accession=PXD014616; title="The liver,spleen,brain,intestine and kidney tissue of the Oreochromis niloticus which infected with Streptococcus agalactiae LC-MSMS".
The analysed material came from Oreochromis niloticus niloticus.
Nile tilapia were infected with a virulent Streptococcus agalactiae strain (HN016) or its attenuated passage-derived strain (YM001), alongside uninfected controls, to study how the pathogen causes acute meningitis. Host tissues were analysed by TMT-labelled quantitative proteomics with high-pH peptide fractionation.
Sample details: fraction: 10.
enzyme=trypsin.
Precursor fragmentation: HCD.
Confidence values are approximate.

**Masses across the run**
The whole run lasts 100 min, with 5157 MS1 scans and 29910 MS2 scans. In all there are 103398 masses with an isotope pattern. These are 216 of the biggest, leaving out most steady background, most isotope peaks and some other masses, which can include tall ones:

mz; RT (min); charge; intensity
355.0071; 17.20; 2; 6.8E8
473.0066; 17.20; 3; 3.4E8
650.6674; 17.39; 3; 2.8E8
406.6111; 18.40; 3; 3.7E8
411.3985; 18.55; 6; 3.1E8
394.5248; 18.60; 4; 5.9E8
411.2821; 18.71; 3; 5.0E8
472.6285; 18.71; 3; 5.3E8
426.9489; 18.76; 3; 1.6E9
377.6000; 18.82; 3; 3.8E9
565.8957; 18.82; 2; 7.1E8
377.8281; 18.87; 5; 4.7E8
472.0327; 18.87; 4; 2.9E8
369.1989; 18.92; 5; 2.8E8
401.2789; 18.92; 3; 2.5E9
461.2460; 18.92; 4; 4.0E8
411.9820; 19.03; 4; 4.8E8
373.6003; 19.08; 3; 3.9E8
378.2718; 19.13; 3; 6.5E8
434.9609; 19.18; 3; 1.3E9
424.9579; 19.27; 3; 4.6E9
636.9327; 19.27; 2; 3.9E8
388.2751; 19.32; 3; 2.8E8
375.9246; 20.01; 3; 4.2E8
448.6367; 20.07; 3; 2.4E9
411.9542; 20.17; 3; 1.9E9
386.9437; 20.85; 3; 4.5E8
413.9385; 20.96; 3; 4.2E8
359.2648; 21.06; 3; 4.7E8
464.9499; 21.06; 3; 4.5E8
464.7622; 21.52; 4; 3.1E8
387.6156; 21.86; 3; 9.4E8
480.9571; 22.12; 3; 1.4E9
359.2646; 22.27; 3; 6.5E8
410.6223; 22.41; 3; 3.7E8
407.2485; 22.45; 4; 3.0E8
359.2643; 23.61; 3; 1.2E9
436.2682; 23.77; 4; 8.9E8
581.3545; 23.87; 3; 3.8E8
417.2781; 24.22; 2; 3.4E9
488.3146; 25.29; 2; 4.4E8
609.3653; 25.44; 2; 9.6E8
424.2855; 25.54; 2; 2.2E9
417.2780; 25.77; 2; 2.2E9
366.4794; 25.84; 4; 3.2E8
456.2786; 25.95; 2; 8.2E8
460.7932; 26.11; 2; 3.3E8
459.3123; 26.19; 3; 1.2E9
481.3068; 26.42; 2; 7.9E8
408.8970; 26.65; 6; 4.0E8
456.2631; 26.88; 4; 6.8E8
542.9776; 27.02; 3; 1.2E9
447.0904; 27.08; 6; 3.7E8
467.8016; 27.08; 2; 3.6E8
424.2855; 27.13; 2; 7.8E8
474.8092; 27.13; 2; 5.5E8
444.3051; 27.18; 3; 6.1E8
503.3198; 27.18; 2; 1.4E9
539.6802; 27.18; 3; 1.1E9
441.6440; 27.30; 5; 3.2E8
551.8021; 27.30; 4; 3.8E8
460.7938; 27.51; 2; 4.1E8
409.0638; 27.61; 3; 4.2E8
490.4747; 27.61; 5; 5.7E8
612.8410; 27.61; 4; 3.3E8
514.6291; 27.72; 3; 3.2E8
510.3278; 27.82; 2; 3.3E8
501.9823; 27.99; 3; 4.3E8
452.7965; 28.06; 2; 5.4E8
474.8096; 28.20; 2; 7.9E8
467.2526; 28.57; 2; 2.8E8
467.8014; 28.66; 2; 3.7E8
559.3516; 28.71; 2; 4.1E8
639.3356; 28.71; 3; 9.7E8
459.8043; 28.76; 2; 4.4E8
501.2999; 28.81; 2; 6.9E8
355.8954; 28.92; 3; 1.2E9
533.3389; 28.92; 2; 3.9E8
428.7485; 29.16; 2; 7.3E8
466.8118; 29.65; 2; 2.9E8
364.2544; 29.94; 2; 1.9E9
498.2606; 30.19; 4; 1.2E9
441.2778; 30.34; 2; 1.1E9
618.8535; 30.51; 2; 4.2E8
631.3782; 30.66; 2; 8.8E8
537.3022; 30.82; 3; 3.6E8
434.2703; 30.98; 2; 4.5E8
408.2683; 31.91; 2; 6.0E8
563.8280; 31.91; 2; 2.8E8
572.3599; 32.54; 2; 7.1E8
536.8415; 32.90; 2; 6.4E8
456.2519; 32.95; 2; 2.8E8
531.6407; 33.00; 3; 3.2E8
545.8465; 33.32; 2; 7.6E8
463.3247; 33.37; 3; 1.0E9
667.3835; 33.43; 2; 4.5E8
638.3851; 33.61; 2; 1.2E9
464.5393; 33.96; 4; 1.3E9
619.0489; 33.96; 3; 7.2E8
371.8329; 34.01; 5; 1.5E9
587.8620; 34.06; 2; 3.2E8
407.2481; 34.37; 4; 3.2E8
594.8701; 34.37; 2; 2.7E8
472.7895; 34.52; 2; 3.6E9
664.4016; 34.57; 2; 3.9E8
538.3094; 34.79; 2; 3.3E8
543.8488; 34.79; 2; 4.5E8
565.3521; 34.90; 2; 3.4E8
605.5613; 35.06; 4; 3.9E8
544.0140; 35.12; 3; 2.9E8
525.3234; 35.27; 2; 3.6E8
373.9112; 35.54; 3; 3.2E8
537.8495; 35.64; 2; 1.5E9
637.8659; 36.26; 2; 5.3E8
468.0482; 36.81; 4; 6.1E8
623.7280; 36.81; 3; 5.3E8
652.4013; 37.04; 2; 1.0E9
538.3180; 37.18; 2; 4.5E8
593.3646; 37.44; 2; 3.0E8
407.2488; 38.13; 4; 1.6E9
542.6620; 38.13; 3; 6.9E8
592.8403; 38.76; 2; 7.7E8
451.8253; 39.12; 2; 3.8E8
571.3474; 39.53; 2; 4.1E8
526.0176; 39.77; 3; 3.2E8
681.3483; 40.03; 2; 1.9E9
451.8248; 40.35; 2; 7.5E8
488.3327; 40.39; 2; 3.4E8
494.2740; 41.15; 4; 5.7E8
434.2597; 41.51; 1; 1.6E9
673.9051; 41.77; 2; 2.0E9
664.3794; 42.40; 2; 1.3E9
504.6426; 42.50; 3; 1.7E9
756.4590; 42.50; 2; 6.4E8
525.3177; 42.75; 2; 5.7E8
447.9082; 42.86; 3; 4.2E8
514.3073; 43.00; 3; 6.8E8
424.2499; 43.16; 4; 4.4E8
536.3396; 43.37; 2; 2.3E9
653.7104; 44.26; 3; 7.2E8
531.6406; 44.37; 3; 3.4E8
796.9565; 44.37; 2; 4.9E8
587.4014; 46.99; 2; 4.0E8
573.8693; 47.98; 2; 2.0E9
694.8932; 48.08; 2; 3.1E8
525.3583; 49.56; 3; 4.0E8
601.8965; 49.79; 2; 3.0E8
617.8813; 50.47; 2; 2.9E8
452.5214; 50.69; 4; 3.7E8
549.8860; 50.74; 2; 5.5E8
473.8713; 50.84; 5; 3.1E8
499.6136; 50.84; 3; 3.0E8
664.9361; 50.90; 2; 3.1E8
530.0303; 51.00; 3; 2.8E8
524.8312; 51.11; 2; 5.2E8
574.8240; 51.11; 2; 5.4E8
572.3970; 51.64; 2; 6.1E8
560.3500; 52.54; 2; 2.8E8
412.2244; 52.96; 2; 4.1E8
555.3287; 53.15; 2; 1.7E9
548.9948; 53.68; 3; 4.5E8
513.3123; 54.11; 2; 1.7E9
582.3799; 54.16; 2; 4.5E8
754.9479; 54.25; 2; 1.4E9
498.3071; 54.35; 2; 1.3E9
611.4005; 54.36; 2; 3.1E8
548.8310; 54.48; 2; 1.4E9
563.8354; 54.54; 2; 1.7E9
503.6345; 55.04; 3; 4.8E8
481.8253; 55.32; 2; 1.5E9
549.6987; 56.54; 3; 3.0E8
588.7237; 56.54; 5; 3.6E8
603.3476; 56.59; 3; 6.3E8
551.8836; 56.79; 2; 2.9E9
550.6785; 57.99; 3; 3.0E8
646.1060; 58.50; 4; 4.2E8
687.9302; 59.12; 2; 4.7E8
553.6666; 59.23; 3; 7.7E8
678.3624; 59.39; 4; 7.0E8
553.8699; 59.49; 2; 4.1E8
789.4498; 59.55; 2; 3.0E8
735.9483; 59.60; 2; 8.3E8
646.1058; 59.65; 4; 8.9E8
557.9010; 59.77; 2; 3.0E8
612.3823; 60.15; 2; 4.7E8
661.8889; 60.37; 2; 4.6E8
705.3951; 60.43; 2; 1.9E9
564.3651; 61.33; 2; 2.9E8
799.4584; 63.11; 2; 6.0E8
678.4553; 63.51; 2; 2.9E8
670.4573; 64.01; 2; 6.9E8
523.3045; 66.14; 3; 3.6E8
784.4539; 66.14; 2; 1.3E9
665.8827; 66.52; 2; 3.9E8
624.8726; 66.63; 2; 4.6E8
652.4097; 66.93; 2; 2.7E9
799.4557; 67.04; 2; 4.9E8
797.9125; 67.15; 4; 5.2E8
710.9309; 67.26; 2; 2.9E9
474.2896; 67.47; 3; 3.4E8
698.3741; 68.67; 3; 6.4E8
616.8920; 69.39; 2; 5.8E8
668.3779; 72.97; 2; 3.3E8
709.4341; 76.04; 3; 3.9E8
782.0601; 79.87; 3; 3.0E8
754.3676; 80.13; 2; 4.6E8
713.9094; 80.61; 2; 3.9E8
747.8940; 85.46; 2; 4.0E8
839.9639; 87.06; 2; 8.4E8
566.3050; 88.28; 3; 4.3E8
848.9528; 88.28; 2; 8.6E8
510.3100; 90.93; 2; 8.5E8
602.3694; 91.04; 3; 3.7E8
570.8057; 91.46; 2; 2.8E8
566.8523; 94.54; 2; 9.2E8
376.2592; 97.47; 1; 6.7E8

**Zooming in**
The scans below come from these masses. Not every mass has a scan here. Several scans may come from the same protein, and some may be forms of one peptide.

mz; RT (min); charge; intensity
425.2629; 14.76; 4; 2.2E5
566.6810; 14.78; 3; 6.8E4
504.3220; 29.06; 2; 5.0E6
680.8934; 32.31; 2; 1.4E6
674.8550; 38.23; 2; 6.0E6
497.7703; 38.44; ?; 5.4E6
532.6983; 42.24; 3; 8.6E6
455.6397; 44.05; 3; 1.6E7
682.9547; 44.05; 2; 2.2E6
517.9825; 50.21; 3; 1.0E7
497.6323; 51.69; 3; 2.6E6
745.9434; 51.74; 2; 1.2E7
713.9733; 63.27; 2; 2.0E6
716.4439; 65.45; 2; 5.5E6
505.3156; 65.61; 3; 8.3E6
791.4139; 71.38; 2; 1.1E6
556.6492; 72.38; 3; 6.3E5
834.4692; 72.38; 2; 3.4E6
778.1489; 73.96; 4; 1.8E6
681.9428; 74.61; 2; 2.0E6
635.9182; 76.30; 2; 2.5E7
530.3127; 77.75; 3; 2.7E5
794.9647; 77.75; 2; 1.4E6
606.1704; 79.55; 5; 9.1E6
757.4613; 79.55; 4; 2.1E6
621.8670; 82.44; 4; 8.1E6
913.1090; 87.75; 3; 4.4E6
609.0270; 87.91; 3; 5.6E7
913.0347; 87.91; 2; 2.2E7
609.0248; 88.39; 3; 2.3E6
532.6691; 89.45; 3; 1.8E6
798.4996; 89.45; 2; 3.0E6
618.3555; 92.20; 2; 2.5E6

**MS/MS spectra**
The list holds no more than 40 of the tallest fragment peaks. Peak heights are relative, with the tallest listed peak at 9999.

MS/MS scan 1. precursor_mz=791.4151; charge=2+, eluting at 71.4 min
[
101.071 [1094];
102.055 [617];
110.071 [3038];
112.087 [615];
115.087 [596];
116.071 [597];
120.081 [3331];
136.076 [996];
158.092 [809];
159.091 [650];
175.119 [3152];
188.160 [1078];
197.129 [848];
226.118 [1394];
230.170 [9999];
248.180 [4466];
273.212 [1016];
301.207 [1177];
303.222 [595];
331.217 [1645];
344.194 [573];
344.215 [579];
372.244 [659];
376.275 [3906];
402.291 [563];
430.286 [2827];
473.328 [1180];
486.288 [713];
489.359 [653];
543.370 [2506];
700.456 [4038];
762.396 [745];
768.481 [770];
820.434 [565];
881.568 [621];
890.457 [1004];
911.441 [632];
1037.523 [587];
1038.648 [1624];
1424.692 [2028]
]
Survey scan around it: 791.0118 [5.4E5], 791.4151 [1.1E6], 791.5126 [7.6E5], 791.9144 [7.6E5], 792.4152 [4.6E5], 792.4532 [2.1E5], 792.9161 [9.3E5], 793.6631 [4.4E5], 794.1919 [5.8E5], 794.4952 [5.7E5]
Interpretation: (+229.16)-AANFEQFLQER
Assignment confidence: secure, 99%
Interpreted peaks: 175.12 (y_1), 820.43 (y_6), 301.21 (b_1), 372.24 (b_2), 486.29 (b_3), 762.40 (b_5), 890.46 (b_6), 1037.52 (b_7), 158.09 (y_1-NH3), 273.21 (a_1), 101.07 (Q immonium), 102.06 (E immonium), 112.09 (R-NH3 immonium), 120.08 (F immonium), 230.17 (whole tag)

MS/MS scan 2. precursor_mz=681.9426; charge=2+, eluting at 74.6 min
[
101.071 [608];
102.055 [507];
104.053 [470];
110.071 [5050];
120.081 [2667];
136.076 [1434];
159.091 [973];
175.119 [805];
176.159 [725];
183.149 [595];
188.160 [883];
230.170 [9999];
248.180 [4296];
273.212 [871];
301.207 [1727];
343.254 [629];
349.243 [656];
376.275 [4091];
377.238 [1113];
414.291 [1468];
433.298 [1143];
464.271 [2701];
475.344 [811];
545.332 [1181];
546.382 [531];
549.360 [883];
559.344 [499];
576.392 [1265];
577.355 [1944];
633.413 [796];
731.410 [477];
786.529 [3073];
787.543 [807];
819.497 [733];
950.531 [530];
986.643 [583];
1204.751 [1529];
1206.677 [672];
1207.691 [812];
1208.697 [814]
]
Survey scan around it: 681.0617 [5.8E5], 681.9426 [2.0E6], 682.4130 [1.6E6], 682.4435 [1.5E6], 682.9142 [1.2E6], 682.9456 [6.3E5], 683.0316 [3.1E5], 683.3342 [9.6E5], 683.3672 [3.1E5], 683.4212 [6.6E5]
Interpretation: (+229.16)-FSLPITVK(+229.16)
Assignment confidence: secure, 99%
Interpreted peaks: 376.28 (y_1), 475.34 (y_2), 576.39 (y_3), 786.53 (y_5), 986.64 (y_7), 377.24 (b_1), 464.27 (b_2), 577.36 (b_3), 559.34 (b_3-H2O), 349.24 (a_1), 549.36 (a_3), 120.08 (F immonium), 230.17 (whole tag)

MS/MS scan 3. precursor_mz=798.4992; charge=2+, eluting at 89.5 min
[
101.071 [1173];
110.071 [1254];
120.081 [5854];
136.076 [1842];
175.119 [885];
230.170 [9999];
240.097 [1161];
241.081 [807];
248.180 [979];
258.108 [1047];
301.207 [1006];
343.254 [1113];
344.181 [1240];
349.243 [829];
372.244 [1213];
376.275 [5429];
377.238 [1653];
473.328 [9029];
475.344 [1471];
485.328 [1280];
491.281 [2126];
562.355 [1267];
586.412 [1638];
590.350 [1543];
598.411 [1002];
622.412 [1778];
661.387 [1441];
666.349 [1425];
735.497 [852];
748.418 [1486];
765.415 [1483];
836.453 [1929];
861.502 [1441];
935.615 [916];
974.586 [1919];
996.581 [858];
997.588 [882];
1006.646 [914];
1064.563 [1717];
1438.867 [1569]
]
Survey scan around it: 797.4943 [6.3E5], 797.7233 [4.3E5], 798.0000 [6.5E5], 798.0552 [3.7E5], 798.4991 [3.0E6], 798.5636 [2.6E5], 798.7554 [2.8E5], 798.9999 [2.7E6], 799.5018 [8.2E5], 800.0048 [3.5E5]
Interpretation: (+229.16)-FNVASLLFVK(+229.16)
Assignment confidence: secure, 99%
Interpreted peaks: 376.28 (y_1), 475.34 (y_2), 622.41 (y_3), 735.50 (y_4), 935.62 (y_6), 1006.65 (y_7), 377.24 (b_1), 491.28 (b_2), 590.35 (b_3), 661.39 (b_4), 748.42 (b_5), 861.50 (b_6), 974.59 (b_7), 349.24 (a_1), 562.36 (a_3), 120.08 (F immonium), 230.17 (whole tag)

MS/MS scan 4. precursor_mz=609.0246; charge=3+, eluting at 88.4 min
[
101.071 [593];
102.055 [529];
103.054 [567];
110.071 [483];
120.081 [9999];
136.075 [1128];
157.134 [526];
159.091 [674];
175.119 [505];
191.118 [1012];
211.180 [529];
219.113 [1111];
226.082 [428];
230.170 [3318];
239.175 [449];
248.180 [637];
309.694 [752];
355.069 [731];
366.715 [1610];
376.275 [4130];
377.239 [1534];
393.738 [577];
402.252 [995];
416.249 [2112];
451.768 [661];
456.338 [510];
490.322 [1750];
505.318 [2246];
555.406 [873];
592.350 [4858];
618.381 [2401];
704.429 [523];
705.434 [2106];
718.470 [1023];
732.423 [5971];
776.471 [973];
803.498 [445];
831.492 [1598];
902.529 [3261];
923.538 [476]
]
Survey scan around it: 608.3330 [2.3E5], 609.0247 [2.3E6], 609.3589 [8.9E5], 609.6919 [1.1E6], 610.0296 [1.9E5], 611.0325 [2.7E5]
Interpretation: (+229.16)-FLQNVAFALSEK(+229.16)
Assignment confidence: secure, 99%
Interpreted peaks: 376.28 (y_1), 505.32 (y_2), 592.35 (y_3), 705.43 (y_4), 776.47 (y_5), 923.54 (y_6), 377.24 (b_1), 490.32 (b_2), 618.38 (b_3), 732.42 (b_4), 831.49 (b_5), 902.53 (b_6), 704.43 (a_4), 803.50 (a_5), 191.12 (int. AF-CO), 219.11 (int. AF), 101.07 (Q immonium), 102.06 (E immonium), 120.08 (F immonium), 230.17 (whole tag)

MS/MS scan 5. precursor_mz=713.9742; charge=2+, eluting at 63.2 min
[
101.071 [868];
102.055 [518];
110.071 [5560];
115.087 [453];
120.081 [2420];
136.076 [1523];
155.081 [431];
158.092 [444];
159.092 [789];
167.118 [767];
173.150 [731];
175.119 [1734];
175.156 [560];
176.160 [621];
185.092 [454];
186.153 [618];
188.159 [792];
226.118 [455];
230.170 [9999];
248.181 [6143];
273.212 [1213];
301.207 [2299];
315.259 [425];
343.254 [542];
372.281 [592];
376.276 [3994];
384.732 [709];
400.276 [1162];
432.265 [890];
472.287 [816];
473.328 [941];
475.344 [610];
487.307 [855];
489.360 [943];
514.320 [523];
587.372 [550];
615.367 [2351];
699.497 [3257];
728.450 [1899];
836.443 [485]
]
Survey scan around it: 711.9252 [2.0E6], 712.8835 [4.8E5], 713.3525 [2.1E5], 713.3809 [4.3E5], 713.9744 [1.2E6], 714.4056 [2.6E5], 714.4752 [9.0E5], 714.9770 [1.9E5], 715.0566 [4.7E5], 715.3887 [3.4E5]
Interpretation: (+229.16)-AVSQIPLLK(+229.16)
Assignment confidence: secure, 99%
Interpreted peaks: 376.28 (y_1), 489.36 (y_2), 699.50 (y_4), 301.21 (b_1), 400.28 (b_2), 487.31 (b_3), 615.37 (b_4), 728.45 (b_5), 273.21 (a_1), 372.28 (a_2), 587.37 (a_4), 101.07 (Q immonium), 230.17 (whole tag)

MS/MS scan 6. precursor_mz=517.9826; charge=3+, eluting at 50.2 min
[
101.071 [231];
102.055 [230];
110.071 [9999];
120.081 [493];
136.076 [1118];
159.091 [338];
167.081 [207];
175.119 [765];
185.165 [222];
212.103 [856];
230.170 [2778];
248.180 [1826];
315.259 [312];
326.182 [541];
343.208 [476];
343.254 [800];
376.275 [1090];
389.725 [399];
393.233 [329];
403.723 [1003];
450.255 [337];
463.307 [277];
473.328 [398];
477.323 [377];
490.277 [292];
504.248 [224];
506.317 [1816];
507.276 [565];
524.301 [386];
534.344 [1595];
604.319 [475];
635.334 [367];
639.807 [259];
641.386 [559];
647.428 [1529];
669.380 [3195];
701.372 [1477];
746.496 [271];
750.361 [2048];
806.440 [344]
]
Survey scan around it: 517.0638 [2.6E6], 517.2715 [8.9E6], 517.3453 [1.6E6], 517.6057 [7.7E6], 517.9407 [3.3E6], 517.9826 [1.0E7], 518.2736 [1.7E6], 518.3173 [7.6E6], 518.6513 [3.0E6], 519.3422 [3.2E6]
Interpretation: (+229.16)-LYYHVIGTK(+229.16)
Assignment confidence: secure, 99%
Interpreted peaks: 376.28 (y_1), 477.32 (y_2), 534.34 (y_3), 647.43 (y_4), 746.50 (y_5), 343.25 (b_1), 506.32 (b_2), 669.38 (b_3), 806.44 (b_4), 403.72 (b_4^2), 315.26 (a_1), 641.39 (a_3), 110.07 (H immonium), 136.08 (Y immonium), 230.17 (whole tag)
Likely interfering peptide: (+229.16)-YGGQDVPNFPAR (3+, m/z 517.27): 175.12 (y_1), 343.21 (y_3), 450.26 (b_2), 490.28 (y_4), 507.28 (b_3), 604.32 (y_5), 635.33 (b_4), 701.37 (y_6), 750.36 (b_5)

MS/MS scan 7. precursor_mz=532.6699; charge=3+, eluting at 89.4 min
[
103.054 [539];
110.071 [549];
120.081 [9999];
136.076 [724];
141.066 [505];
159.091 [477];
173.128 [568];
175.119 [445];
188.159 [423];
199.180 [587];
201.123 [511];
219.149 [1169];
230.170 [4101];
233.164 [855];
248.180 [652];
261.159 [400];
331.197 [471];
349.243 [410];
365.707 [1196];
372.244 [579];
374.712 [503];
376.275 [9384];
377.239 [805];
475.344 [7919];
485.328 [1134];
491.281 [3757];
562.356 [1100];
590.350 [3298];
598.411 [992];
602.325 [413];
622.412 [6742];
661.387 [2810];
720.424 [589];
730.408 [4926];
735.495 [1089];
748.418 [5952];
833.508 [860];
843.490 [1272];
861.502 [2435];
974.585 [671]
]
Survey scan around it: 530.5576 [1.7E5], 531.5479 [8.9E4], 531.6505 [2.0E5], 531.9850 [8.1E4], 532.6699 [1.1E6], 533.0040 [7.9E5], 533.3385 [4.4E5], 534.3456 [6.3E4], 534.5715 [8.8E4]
The same neutral mass as scan 3, at another charge and at about the same time. The peaks in common include scan 3's b_4, b_5, b_6, b_7, y_1, y_2, y_3 and y_4.
Interpretation: (+229.16)-FNVASLLFVK(+229.16)
Assignment confidence: secure, 99%
Interpreted peaks: 376.28 (y_1), 475.34 (y_2), 622.41 (y_3), 735.50 (y_4), 377.24 (b_1), 491.28 (b_2), 590.35 (b_3), 661.39 (b_4), 748.42 (b_5), 861.50 (b_6), 974.59 (b_7), 730.41 (b_5-H2O), 843.49 (b_6-H2O), 349.24 (a_1), 562.36 (a_3), 720.42 (a_5), 833.51 (a_6), 173.13 (int. SL-CO), 201.12 (int. SL), 233.16 (int. LF-CO), 261.16 (int. LF), 120.08 (F immonium), 230.17 (whole tag)

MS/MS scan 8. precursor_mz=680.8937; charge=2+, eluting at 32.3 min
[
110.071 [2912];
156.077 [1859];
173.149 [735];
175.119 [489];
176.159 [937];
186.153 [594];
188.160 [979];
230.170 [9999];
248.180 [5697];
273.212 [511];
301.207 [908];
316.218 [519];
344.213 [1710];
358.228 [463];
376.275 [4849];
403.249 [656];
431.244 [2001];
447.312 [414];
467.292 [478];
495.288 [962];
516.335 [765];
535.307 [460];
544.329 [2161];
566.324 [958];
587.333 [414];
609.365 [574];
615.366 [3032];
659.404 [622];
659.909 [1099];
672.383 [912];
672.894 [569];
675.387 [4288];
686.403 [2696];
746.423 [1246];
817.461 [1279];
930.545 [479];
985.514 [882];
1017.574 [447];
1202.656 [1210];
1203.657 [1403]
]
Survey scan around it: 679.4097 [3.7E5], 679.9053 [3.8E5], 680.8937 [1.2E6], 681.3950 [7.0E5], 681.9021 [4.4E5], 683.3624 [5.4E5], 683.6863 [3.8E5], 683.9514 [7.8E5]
Interpretation: none found

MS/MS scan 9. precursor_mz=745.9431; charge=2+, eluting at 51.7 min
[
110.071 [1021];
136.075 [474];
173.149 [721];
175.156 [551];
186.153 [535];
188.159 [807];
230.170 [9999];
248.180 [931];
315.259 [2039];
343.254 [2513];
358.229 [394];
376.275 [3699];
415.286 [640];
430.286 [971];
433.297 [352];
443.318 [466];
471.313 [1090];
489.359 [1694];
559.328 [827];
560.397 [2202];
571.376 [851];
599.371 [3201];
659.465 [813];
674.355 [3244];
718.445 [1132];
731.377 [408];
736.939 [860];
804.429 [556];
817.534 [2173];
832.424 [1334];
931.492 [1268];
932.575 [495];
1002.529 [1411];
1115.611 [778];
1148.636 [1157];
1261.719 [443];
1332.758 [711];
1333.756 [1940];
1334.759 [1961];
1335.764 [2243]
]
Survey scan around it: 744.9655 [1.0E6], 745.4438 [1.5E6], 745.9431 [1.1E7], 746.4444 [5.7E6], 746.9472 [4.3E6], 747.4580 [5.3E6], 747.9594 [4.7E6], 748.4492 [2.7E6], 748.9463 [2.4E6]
Interpretation: (+229.16)-LSEDGTVALK(+229.16)
Assignment confidence: secure, 99%
Interpreted peaks: 376.28 (y_1), 489.36 (y_2), 560.40 (y_3), 659.47 (y_4), 817.53 (y_6), 1148.64 (y_9), 343.25 (b_1), 430.29 (b_2), 559.33 (b_3), 674.36 (b_4), 731.38 (b_5), 832.42 (b_6), 931.49 (b_7), 1002.53 (b_8), 1115.61 (b_9), 315.26 (a_1), 804.43 (a_6), 736.94 (p-H2O^2), 230.17 (whole tag)

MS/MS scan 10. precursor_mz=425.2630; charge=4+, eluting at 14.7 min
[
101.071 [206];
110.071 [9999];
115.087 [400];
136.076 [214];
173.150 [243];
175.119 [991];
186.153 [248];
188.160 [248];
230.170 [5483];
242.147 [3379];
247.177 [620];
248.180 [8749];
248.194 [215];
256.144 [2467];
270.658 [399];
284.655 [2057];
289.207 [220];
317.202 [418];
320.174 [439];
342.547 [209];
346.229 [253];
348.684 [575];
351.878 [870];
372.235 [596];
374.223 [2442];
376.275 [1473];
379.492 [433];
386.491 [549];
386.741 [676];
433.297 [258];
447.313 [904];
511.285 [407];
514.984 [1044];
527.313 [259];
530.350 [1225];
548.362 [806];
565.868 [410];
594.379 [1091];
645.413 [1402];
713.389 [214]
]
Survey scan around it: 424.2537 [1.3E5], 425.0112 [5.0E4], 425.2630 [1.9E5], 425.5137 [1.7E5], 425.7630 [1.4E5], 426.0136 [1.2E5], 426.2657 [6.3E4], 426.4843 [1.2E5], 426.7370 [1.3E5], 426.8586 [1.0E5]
Interpretation: (+229.16)-SGHGAGK(+229.16)PTAK(+229.16)
Assignment confidence: secure, 99%
Interpreted peaks: 376.28 (y_1), 447.31 (y_2), 548.36 (y_3), 645.41 (y_4), 530.35 (y_6^2), 565.87 (y_7^2), 594.38 (y_8^2), 317.20 (b_1), 374.22 (b_2), 511.29 (b_3), 256.14 (b_3^2), 284.66 (b_4^2), 320.17 (b_5^2), 348.68 (b_6^2), 527.31 (b_7^2), 351.88 (b_7^3), 289.21 (a_1), 346.23 (a_2), 110.07 (H immonium), 230.17 (whole tag)

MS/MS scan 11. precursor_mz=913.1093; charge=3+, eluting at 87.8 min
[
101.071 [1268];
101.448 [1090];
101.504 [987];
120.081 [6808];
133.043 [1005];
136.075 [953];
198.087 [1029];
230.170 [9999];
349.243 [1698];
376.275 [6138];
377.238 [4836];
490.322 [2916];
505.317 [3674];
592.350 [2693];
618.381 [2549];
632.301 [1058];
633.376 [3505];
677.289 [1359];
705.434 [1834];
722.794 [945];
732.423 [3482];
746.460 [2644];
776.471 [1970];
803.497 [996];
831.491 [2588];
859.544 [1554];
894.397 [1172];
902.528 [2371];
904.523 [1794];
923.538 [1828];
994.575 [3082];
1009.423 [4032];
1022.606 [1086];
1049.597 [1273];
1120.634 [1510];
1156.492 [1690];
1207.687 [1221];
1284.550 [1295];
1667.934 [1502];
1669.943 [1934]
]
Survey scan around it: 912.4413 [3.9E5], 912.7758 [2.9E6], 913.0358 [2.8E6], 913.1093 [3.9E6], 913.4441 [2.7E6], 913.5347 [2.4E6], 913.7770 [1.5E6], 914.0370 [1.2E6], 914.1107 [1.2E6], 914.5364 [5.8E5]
Interpretation: (+229.16)-QNC(+57.02)FDDFQC(+57.02)AAQYLIQEK(+229.16) isolated at M+1
Assignment confidence: secure, 98%
Interpreted peaks: 376.28 (y_1), 505.32 (y_2), 633.38 (y_3), 746.46 (y_4), 859.54 (y_5), 1022.61 (y_6), 632.30 (b_3), 894.40 (b_5), 1009.42 (b_6), 1156.49 (b_7), 1284.55 (b_8), 101.07 (Q immonium), 120.08 (F immonium), 133.04 (C(cam) immonium), 136.08 (Y immonium), 230.17 (whole tag)

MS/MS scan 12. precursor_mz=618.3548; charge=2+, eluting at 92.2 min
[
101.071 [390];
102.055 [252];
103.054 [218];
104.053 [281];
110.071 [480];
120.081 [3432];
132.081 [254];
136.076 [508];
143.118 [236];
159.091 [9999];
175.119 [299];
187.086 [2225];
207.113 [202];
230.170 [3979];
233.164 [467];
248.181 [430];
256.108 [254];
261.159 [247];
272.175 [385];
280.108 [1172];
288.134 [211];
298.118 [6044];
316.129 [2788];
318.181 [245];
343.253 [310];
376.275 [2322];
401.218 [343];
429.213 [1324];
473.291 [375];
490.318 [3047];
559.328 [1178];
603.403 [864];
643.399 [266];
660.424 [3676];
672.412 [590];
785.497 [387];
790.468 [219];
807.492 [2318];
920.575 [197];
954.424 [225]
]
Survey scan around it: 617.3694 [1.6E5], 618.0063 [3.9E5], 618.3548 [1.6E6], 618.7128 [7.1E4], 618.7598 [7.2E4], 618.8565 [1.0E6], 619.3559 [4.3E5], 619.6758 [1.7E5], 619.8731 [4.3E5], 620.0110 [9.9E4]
Interpretation: (+42.01)-SWLFGLNK(+229.16)
Assignment confidence: secure, 99%
Interpreted peaks: 376.28 (y_1), 490.32 (y_2), 603.40 (y_3), 660.42 (y_4), 807.49 (y_5), 920.58 (y_6), 316.13 (b_2), 429.21 (b_3), 473.29 (y_2-NH3), 643.40 (y_4-NH3), 790.47 (y_5-NH3), 298.12 (b_2-H2O), 102.06 (a_1), 288.13 (a_2), 401.22 (a_3), 233.16 (int. LF-CO), 261.16 (int. LF), 318.18 (int. LFG), 120.08 (F immonium), 159.09 (W immonium), 230.17 (whole tag)

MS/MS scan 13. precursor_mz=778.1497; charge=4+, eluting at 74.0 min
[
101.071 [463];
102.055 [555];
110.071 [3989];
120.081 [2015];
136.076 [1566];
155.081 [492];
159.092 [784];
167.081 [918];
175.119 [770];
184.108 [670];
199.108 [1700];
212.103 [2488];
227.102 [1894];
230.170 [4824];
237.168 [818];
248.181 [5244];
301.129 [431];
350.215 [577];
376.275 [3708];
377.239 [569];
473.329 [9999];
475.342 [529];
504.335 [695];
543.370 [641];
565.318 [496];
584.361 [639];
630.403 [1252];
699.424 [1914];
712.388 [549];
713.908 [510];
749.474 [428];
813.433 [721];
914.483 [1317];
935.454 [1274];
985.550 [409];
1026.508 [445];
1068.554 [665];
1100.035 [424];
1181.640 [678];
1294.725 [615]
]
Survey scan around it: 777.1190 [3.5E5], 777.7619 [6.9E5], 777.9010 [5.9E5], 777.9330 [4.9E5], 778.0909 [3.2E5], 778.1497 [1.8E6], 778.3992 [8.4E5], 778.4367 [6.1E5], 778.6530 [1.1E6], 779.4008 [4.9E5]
Interpretation: (+229.16)-FTSFTTPGIIYHC(+57.02)DLSEPNPEPK(+229.16) isolated at M+1
Assignment confidence: secure, 98%
Interpreted peaks: 376.28 (y_1), 473.33 (y_2), 237.17 (y_2^2), 699.42 (y_4), 350.22 (y_4^2), 377.24 (b_1), 565.32 (b_3), 712.39 (b_4), 813.43 (b_5), 914.48 (b_6), 1068.55 (b_8), 1181.64 (b_9), 1294.73 (b_10), 935.45 (b_14^2), 1100.04 (b_17^2), 584.36 (y_3-H2O), 1026.51 (b_16-H2O^2), 155.08 (int. PG), 184.11 (int. PN-CO), 199.11 (int. TP), 212.10 (int. PN), 227.10 (int. EP), 301.13 (int. YH), 102.06 (E immonium), 110.07 (H immonium), 120.08 (F immonium), 136.08 (Y immonium), 230.17 (whole tag)

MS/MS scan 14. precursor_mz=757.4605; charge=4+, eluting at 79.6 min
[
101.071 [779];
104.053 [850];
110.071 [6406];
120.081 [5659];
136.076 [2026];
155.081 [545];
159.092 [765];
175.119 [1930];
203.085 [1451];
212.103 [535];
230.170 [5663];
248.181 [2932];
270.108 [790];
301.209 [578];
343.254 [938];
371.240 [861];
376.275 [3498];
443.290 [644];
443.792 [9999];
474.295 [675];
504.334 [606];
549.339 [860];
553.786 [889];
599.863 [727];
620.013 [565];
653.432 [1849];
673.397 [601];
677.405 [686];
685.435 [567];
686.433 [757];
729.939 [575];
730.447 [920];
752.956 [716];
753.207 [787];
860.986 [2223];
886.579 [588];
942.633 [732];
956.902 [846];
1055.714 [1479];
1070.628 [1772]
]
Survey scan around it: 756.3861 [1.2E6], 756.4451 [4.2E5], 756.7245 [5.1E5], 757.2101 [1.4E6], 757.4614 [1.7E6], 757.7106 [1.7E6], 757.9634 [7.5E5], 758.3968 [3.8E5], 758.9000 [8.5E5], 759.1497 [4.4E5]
Interpretation: (+229.16)-ALK(+229.16)DPNTFLFDHLLTLK(+229.16)PVR isolated at M+1
Assignment confidence: secure, 99%
Interpreted peaks: 175.12 (y_1), 371.24 (y_3), 942.63 (y_6), 1055.71 (y_7), 653.43 (y_9^2), 474.30 (y_10^3), 1070.63 (y_16^2), 301.21 (b_1), 886.58 (b_4), 443.79 (b_4^2), 549.34 (b_6^2), 599.86 (b_7^2), 673.40 (b_8^2), 729.94 (b_9^2), 860.99 (b_11^2), 620.01 (b_12^3), 752.96 (p-NH3^4), 212.10 (int. PN), 110.07 (H immonium), 120.08 (F immonium), 230.17 (whole tag), 730.45 (b_9^2 13C), 753.21 (p-NH3^4 13C)

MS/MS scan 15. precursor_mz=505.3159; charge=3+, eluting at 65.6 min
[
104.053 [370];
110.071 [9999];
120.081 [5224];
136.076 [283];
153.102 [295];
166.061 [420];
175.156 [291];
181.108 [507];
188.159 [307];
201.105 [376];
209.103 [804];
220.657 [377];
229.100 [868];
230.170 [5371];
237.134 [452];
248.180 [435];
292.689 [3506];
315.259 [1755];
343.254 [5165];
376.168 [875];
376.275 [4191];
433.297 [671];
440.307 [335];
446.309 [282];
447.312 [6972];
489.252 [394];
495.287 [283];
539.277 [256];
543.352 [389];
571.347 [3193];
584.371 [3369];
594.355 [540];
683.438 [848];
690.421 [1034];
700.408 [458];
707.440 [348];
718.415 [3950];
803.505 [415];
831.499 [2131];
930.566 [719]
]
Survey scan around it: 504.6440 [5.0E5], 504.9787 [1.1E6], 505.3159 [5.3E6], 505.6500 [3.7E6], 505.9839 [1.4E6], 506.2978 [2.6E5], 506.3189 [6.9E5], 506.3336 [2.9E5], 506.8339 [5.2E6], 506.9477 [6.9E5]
Interpretation: (+229.16)-IPMFLVHAK(+229.16)
Assignment confidence: secure, 99%
Interpreted peaks: 376.28 (y_1), 447.31 (y_2), 584.37 (y_3), 292.69 (y_3^2), 683.44 (y_4), 343.25 (b_1), 440.31 (b_2), 571.35 (b_3), 718.42 (b_4), 831.50 (b_5), 930.57 (b_6), 700.41 (b_4-H2O), 315.26 (a_1), 543.35 (a_3), 690.42 (a_4), 803.51 (a_5), 181.11 (int. HA-CO), 201.11 (int. PM-CO), 209.10 (int. HA), 229.10 (int. PM), 237.13 (int. VH), 376.17 (int. PMF), 489.25 (int. PMFL), 104.05 (M immonium), 110.07 (H immonium), 120.08 (F immonium), 230.17 (whole tag)

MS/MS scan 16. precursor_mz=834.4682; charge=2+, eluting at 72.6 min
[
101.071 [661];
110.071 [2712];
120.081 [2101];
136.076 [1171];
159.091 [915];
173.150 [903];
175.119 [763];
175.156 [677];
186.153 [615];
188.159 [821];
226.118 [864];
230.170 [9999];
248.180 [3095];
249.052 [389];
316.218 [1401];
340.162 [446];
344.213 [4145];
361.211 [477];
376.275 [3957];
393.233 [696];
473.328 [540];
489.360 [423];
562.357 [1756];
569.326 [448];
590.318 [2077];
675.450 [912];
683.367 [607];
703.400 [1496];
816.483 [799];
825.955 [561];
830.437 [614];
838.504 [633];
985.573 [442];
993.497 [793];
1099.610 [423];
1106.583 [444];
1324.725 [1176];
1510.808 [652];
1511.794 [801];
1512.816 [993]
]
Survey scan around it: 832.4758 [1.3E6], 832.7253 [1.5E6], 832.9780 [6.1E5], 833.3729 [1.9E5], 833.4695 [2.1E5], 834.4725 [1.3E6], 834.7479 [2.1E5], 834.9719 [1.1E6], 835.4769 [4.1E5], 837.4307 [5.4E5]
Interpretation: (+229.16)-NPQNFYLWK(+229.16)
Assignment confidence: secure, 99%
Interpreted peaks: 376.28 (y_1), 562.36 (y_2), 838.50 (y_4), 985.57 (y_5), 1099.61 (y_6), 1324.73 (y_8), 344.21 (b_1), 569.33 (b_3), 683.37 (b_4), 830.44 (b_5), 993.50 (b_6), 1106.58 (b_7), 316.22 (a_1), 825.96 (p-NH3^2), 226.12 (int. PQ), 340.16 (int. PQN), 101.07 (Q immonium), 120.08 (F immonium), 136.08 (Y immonium), 159.09 (W immonium), 230.17 (whole tag)

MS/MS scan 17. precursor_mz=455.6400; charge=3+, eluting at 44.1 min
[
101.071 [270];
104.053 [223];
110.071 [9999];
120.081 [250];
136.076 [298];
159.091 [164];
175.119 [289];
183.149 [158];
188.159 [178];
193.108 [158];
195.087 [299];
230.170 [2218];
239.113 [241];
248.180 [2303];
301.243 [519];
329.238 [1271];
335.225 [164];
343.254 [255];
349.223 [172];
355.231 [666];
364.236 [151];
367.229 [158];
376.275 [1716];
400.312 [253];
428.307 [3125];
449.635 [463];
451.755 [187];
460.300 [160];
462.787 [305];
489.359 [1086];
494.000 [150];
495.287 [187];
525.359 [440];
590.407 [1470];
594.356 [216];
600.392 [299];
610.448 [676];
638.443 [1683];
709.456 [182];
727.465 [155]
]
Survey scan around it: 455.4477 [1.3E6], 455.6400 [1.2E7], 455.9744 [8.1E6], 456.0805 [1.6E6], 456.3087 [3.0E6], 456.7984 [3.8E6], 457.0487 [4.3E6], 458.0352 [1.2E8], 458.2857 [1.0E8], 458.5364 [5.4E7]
Interpretation: (+229.16)-VVPLHTLK(+229.16)
Assignment confidence: secure, 99%
Interpreted peaks: 376.28 (y_1), 489.36 (y_2), 590.41 (y_3), 727.47 (y_4), 364.24 (y_4^2), 329.24 (b_1), 428.31 (b_2), 525.36 (b_3), 638.44 (b_4), 709.46 (y_4-H2O), 355.23 (y_4-H2O^2), 460.30 (y_6-H2O^2), 301.24 (a_1), 400.31 (a_2), 610.45 (a_4), 449.64 (p-H2O^3), 239.11 (int. HT), 110.07 (H immonium), 230.17 (whole tag)

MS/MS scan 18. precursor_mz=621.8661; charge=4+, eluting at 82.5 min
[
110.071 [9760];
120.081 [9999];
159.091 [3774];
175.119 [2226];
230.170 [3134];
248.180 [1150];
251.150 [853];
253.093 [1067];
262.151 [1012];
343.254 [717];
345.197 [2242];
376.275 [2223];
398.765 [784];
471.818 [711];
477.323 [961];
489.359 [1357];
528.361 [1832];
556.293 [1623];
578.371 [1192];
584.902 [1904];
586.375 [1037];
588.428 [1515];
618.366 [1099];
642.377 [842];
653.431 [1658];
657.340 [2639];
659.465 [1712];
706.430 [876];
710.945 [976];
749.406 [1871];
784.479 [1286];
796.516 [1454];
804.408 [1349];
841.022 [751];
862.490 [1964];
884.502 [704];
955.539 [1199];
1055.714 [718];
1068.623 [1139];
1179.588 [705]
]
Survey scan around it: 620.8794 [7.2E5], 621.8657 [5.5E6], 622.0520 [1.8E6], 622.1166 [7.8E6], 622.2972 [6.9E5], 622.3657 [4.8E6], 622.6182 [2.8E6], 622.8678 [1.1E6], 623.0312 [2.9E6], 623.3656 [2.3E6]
Interpretation: (+229.16)-DPNTFLFDHLLTLK(+229.16)PVR
Assignment confidence: secure, 99%
Interpreted peaks: 175.12 (y_1), 471.82 (y_6^2), 1055.71 (y_7), 528.36 (y_7^2), 584.90 (y_8^2), 653.43 (y_9^2), 710.95 (y_10^2), 784.48 (y_11^2), 841.02 (y_12^2), 345.20 (b_1), 556.29 (b_3), 657.34 (b_4), 804.41 (b_5), 1179.59 (b_8), 251.15 (int. HL), 253.09 (int. DH), 110.07 (H immonium), 120.08 (F immonium), 230.17 (whole tag)

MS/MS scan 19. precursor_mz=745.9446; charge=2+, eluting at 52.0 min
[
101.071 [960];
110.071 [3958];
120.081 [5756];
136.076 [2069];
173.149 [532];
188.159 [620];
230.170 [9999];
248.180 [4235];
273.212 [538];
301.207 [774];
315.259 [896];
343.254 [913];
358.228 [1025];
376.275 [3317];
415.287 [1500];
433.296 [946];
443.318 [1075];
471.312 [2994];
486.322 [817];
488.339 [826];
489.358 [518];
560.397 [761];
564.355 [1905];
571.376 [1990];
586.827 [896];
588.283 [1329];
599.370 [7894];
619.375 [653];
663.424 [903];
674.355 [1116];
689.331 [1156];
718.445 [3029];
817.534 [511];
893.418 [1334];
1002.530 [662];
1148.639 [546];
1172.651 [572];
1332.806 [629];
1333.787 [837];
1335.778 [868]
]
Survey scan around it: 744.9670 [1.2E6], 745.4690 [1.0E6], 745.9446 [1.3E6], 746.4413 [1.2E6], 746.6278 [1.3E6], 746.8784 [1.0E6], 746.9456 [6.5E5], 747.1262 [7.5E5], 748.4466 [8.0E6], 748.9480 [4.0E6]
Same precursor as scan 9 and at about the same time. Recurring here: scan 9's b_1, b_4, b_8, y_1, y_2, y_3, y_6 and y_9.
Interpretation: (+229.16)-LSEDGTVALK(+229.16)
Assignment confidence: probable, 90%
Interpreted peaks: 376.28 (y_1), 489.36 (y_2), 560.40 (y_3), 817.53 (y_6), 1148.64 (y_9), 343.25 (b_1), 674.36 (b_4), 1002.53 (b_8), 315.26 (a_1), 230.17 (whole tag)

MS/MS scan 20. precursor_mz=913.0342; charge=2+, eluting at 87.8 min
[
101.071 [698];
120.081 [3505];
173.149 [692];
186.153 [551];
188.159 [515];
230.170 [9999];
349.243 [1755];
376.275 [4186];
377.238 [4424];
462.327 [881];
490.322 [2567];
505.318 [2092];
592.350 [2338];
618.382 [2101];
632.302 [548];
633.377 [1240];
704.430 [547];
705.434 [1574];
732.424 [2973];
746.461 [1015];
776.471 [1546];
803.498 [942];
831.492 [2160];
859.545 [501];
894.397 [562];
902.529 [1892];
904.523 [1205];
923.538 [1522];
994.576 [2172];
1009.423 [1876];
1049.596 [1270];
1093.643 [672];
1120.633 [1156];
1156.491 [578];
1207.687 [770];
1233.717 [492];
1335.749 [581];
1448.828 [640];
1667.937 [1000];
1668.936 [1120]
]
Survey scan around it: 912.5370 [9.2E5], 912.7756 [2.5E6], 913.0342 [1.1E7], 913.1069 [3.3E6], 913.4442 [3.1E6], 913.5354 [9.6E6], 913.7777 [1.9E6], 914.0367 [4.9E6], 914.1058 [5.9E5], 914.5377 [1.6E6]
Same neutral mass as scan 4, in a different charge state. Recurring here: that scan's b_5, b_6, y_1, y_2, y_3, y_4, y_5 and y_6.
Interpretation: (+229.16)-FLQNVAFALSEK(+229.16)
Assignment confidence: secure, 99%
Interpreted peaks: 376.28 (y_1), 505.32 (y_2), 592.35 (y_3), 705.43 (y_4), 776.47 (y_5), 923.54 (y_6), 994.58 (y_7), 1093.64 (y_8), 1207.69 (y_9), 1335.75 (y_10), 1448.83 (y_11), 377.24 (b_1), 490.32 (b_2), 618.38 (b_3), 732.42 (b_4), 831.49 (b_5), 902.53 (b_6), 1049.60 (b_7), 1120.63 (b_8), 1233.72 (b_9), 349.24 (a_1), 462.33 (a_2), 704.43 (a_4), 803.50 (a_5), 904.52 (p-NH3^2), 101.07 (Q immonium), 120.08 (F immonium), 230.17 (whole tag)

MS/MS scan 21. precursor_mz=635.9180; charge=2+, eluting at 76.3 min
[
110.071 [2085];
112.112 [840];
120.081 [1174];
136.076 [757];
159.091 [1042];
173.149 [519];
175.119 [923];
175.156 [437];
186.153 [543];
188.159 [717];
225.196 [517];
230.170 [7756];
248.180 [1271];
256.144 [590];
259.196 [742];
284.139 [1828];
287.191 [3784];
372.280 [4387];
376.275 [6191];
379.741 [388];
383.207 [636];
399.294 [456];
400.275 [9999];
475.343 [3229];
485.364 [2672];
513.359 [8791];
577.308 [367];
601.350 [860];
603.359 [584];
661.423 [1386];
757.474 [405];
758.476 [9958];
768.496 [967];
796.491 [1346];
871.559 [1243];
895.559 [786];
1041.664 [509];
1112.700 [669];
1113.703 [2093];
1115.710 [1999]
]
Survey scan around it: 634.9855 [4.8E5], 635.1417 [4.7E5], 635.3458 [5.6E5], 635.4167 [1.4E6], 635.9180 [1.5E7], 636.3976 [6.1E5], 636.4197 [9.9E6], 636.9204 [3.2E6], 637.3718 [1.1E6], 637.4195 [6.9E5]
Interpretation: (+229.16)-GLLPWVK(+229.16)
Assignment confidence: secure, 99%
Interpreted peaks: 376.28 (y_1), 475.34 (y_2), 661.42 (y_3), 758.48 (y_4), 379.74 (y_4^2), 871.56 (y_5), 287.19 (b_1), 400.28 (b_2), 513.36 (b_3), 796.49 (b_5), 895.56 (b_6), 259.20 (a_1), 372.28 (a_2), 485.36 (a_3), 768.50 (a_5), 256.14 (int. PW-CO), 284.14 (int. PW), 383.21 (int. PWV), 159.09 (W immonium), 230.17 (whole tag)

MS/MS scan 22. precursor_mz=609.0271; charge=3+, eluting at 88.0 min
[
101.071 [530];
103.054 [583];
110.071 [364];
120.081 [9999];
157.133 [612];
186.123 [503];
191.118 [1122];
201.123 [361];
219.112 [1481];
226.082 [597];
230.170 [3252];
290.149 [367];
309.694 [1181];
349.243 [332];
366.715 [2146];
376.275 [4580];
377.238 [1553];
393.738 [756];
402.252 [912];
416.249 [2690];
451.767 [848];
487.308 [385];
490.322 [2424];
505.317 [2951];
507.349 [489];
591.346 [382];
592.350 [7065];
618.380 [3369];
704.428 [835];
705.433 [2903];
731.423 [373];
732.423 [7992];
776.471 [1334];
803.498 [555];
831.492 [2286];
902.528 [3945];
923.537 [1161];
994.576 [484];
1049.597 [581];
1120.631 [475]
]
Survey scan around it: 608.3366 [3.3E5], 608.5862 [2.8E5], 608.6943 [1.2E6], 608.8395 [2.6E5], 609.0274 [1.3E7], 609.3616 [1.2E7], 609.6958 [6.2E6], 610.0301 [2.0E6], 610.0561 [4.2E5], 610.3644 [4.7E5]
Same neutral mass as scan 20, at another charge and at about the same time. The peaks in common include that scan's b_8, y_1, y_2, y_3, y_4, y_5, y_6 and y_7.
Interpretation: (+229.16)-FLQNVAFALSEK(+229.16)
Assignment confidence: secure, 99%
Interpreted peaks: 376.28 (y_1), 505.32 (y_2), 592.35 (y_3), 705.43 (y_4), 776.47 (y_5), 923.54 (y_6), 994.58 (y_7), 377.24 (b_1), 490.32 (b_2), 618.38 (b_3), 732.42 (b_4), 831.49 (b_5), 902.53 (b_6), 1049.60 (b_7), 1120.63 (b_8), 487.31 (y_2-H2O), 349.24 (a_1), 704.43 (a_4), 803.50 (a_5), 191.12 (int. AF-CO), 201.12 (int. LS), 219.11 (int. AF), 290.15 (int. AFA), 101.07 (Q immonium), 120.08 (F immonium), 230.17 (whole tag)

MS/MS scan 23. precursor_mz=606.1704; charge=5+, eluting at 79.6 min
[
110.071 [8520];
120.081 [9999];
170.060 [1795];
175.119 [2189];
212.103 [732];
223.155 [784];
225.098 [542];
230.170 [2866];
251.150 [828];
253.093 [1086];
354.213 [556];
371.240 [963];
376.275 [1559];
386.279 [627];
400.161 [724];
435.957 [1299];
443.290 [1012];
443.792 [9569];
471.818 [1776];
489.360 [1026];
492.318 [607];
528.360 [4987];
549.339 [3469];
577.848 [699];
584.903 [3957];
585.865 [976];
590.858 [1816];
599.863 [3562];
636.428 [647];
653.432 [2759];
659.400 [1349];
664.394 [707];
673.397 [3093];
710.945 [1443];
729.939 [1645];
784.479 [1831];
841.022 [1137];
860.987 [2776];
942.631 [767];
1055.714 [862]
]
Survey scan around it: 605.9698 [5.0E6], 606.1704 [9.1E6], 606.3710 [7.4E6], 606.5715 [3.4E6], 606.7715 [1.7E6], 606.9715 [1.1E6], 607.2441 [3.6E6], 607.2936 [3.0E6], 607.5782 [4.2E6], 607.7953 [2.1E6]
Interpretation: (+229.16)-ALK(+229.16)DPNTFLFDHLLTLK(+229.16)PVR isolated at M+1
Assignment confidence: secure, 99%
Interpreted peaks: 175.12 (y_1), 371.24 (y_3), 942.63 (y_6), 471.82 (y_6^2), 1055.71 (y_7), 528.36 (y_7^2), 584.90 (y_8^2), 653.43 (y_9^2), 435.96 (y_9^3), 710.95 (y_10^2), 784.48 (y_11^2), 841.02 (y_12^2), 386.28 (b_3^2), 443.79 (b_4^2), 492.32 (b_5^2), 549.34 (b_6^2), 599.86 (b_7^2), 673.40 (b_8^2), 729.94 (b_9^2), 860.99 (b_11^2), 354.21 (y_3-NH3), 590.86 (b_7-H2O^2), 664.39 (b_8-H2O^2), 212.10 (int. PN), 223.16 (int. HL-CO), 225.10 (int. DH-CO), 251.15 (int. HL), 253.09 (int. DH), 400.16 (int. FDH), 110.07 (H immonium), 120.08 (F immonium), 230.17 (whole tag)

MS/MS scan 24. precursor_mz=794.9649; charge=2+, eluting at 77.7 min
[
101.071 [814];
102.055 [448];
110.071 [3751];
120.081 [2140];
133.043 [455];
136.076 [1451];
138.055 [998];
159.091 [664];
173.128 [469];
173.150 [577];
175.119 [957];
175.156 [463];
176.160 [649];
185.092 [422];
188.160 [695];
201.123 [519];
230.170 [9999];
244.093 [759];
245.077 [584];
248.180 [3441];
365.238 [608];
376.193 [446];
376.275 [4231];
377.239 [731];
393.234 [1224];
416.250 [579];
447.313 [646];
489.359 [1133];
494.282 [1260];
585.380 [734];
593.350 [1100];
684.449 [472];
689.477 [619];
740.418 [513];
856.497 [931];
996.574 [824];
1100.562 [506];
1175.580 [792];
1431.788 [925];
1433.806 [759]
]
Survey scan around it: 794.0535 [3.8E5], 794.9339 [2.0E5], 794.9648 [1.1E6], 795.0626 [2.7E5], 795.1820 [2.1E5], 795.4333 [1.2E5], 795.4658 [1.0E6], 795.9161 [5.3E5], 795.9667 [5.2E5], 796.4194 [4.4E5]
Interpretation: (+229.16)-YTVFC(+57.02)SLIK(+229.16)
Assignment confidence: secure, 99%
Interpreted peaks: 376.28 (y_1), 489.36 (y_2), 689.48 (y_4), 996.57 (y_6), 393.23 (b_1), 494.28 (b_2), 593.35 (b_3), 740.42 (b_4), 1100.56 (b_7), 416.25 (y_5-H2O^2), 365.24 (a_1), 120.08 (F immonium), 133.04 (C(cam) immonium), 136.08 (Y immonium), 230.17 (whole tag)

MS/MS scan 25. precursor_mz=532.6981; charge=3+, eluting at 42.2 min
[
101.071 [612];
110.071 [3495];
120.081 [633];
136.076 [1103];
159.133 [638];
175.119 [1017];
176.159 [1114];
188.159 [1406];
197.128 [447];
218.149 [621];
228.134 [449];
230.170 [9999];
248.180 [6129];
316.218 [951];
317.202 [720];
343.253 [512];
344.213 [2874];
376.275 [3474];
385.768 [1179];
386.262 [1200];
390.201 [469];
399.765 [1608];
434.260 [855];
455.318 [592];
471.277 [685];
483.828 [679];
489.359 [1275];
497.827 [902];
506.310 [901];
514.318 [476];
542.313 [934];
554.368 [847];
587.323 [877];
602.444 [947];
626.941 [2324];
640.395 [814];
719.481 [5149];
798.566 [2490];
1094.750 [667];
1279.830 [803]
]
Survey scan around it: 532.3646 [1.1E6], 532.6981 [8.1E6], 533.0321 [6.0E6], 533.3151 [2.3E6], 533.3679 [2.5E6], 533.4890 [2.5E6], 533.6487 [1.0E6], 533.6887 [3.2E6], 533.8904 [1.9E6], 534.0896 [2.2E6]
Interpretation: (+229.16)-NPK(+229.16)PVLIK(+229.16)
Assignment confidence: probable, 90%
Interpreted peaks: 376.28 (y_1), 489.36 (y_2), 602.44 (y_3), 798.57 (y_5), 626.94 (y_7^2), 344.21 (b_1), 399.77 (b_3^2), 497.83 (b_5^2), 554.37 (b_6^2), 316.22 (a_1), 230.17 (whole tag)

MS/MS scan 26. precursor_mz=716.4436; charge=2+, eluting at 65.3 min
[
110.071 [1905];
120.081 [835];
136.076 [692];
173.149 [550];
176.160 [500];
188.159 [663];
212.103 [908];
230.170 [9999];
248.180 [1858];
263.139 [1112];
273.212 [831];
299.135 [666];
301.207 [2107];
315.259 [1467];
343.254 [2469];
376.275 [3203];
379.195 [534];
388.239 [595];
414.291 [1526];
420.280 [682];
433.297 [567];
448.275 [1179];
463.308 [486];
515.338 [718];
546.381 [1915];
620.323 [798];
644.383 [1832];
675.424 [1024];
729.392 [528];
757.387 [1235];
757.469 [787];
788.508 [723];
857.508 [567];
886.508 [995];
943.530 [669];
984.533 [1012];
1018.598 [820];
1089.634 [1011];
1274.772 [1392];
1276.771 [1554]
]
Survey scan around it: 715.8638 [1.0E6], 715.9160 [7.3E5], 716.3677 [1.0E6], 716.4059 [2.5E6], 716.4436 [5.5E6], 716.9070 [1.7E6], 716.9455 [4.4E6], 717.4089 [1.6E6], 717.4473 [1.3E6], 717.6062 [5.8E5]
Interpretation: (+229.16)-LATEIEGLK(+229.16)
Assignment confidence: secure, 99%
Interpreted peaks: 376.28 (y_1), 546.38 (y_3), 675.42 (y_4), 788.51 (y_5), 1018.60 (y_7), 1089.63 (y_8), 343.25 (b_1), 414.29 (b_2), 515.34 (b_3), 644.38 (b_4), 757.47 (b_5), 886.51 (b_6), 943.53 (b_7), 315.26 (a_1), 230.17 (whole tag)

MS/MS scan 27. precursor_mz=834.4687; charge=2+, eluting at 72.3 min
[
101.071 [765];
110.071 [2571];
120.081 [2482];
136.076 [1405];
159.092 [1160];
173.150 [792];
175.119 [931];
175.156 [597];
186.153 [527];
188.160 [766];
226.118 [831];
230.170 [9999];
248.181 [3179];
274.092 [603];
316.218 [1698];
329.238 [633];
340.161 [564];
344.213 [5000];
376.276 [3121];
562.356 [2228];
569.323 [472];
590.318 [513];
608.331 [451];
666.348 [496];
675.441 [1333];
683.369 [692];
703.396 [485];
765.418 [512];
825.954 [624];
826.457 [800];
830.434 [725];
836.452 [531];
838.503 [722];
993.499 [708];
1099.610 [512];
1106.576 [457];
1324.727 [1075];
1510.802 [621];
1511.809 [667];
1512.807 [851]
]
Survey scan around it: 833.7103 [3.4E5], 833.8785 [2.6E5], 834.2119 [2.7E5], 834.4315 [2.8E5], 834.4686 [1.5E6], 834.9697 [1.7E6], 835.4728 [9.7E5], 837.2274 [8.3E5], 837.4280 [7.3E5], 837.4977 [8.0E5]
The same precursor as scan 16 and at about the same time. Shared peaks include that scan's b_5, b_6, b_7, y_1, y_2, y_4, y_6 and y_8.
Interpretation: (+229.16)-NPQNFYLWK(+229.16)
Assignment confidence: secure, 99%
Interpreted peaks: 376.28 (y_1), 562.36 (y_2), 675.44 (y_3), 838.50 (y_4), 1099.61 (y_6), 1324.73 (y_8), 344.21 (b_1), 569.32 (b_3), 683.37 (b_4), 830.43 (b_5), 993.50 (b_6), 1106.58 (b_7), 666.35 (b_4-NH3), 316.22 (a_1), 825.95 (p-NH3^2), 226.12 (int. PQ), 340.16 (int. PQN), 101.07 (Q immonium), 120.08 (F immonium), 136.08 (Y immonium), 159.09 (W immonium), 230.17 (whole tag), 826.46 (p-NH3^2 13C)

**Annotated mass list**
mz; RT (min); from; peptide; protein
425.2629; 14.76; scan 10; (+229.16)-SGHGAGK(+229.16)PTAK(+229.16); Prolyl endopeptidase (A0A669C126)
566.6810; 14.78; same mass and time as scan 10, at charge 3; (+229.16)-SGHGAGK(+229.16)PTAK(+229.16); Prolyl endopeptidase (A0A669C126)
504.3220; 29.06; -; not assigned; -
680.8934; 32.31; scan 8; not assigned; -
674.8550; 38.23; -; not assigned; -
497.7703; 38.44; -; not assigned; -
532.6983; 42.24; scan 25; (+229.16)-NPK(+229.16)PVLIK(+229.16); CDH17
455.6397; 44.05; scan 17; (+229.16)-VVPLHTLK(+229.16); Prolyl endopeptidase (A0A669C126)
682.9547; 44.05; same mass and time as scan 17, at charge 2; (+229.16)-VVPLHTLK(+229.16); Prolyl endopeptidase (A0A669C126)
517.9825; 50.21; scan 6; (+229.16)-LYYHVIGTK(+229.16); Prolyl endopeptidase (A0A669C126)
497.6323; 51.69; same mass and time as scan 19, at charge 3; (+229.16)-LSEDGTVALK(+229.16); Prolyl endopeptidase (A0A669C126)
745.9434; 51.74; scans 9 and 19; (+229.16)-LSEDGTVALK(+229.16); Prolyl endopeptidase (A0A669C126)
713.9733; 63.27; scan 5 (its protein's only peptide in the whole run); (+229.16)-AVSQIPLLK(+229.16); UFC1 (rests on one peptide)
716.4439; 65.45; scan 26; (+229.16)-LATEIEGLK(+229.16); APBB1IP
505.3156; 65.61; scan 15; (+229.16)-IPMFLVHAK(+229.16); Prolyl endopeptidase (A0A669C126)
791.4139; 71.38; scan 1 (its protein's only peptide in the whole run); (+229.16)-AANFEQFLQER; Large ribosomal subunit protein eL22 (A0A669CR21) (rests on one peptide)
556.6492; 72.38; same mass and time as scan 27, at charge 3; (+229.16)-NPQNFYLWK(+229.16); APBB1IP
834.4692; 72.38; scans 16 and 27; (+229.16)-NPQNFYLWK(+229.16); APBB1IP
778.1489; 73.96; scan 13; (+229.16)-FTSFTTPGIIYHC(+57.02)DLSEPNPEPK(+229.16) isolated at M+1; Prolyl endopeptidase (A0A669C126)
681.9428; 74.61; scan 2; (+229.16)-FSLPITVK(+229.16); CDH17
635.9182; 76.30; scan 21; (+229.16)-GLLPWVK(+229.16); Prolyl endopeptidase (A0A669C126)
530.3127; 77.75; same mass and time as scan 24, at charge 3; (+229.16)-YTVFC(+57.02)SLIK(+229.16); EIF3M
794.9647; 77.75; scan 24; (+229.16)-YTVFC(+57.02)SLIK(+229.16); EIF3M
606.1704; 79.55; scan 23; (+229.16)-ALK(+229.16)DPNTFLFDHLLTLK(+229.16)PVR isolated at M+1; EIF3M
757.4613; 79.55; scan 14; (+229.16)-ALK(+229.16)DPNTFLFDHLLTLK(+229.16)PVR isolated at M+1; EIF3M
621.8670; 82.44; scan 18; (+229.16)-DPNTFLFDHLLTLK(+229.16)PVR; EIF3M
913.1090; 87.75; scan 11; (+229.16)-QNC(+57.02)FDDFQC(+57.02)AAQYLIQEK(+229.16) isolated at M+1; Prolyl endopeptidase (A0A669C126)
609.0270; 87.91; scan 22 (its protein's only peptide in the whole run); (+229.16)-FLQNVAFALSEK(+229.16); Hemoglobin subunit alpha-B (A0A669EA63) (or a close relative) (rests on one peptide)
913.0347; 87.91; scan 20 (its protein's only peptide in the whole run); (+229.16)-FLQNVAFALSEK(+229.16); Hemoglobin subunit alpha-B (A0A669EA63) (or a close relative) (rests on one peptide)
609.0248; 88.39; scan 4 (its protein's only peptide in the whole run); (+229.16)-FLQNVAFALSEK(+229.16); Hemoglobin subunit alpha-B (A0A669EA63) (or a close relative) (rests on one peptide)
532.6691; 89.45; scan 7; (+229.16)-FNVASLLFVK(+229.16); Prolyl endopeptidase (A0A669C126)
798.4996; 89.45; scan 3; (+229.16)-FNVASLLFVK(+229.16); Prolyl endopeptidase (A0A669C126)
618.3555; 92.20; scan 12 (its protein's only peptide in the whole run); (+42.01)-SWLFGLNK(+229.16); ATAD3A (rests on one peptide)

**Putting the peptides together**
- Scans 2 and 25: 2 peptides of Cadherin 17, LI cadherin (liver-intestine) (CDH17, I3JFJ2). These scans cover residues 727-734 and 785-792 of its 873 residues.
- Scans 3, 6, 7, 9, 10, 11, 13, 15, 17, 19 and 21: 9 peptides of Prolyl endopeptidase (LOC100708802, A0A669C126). These scans cover residues 146-155, 237-245, 302-308, 425-447, 477-485, 511-520, 551-568, 671-678 and 705-715 of its 737 residues.
- Scans 14, 18, 23 and 24: 3 peptides of Eukaryotic translation initiation factor 3 subunit M (EIF3M, I3JDN3). These scans cover residues 121-129 and 211-230 of its 375 residues.
- Scans 16, 26 and 27: 2 peptides of Amyloid beta A4 precursor protein-binding family B member 1-interacting protein (APBB1IP, I3JGU0). These scans cover residues 78-86 and 264-272 of its 666 residues.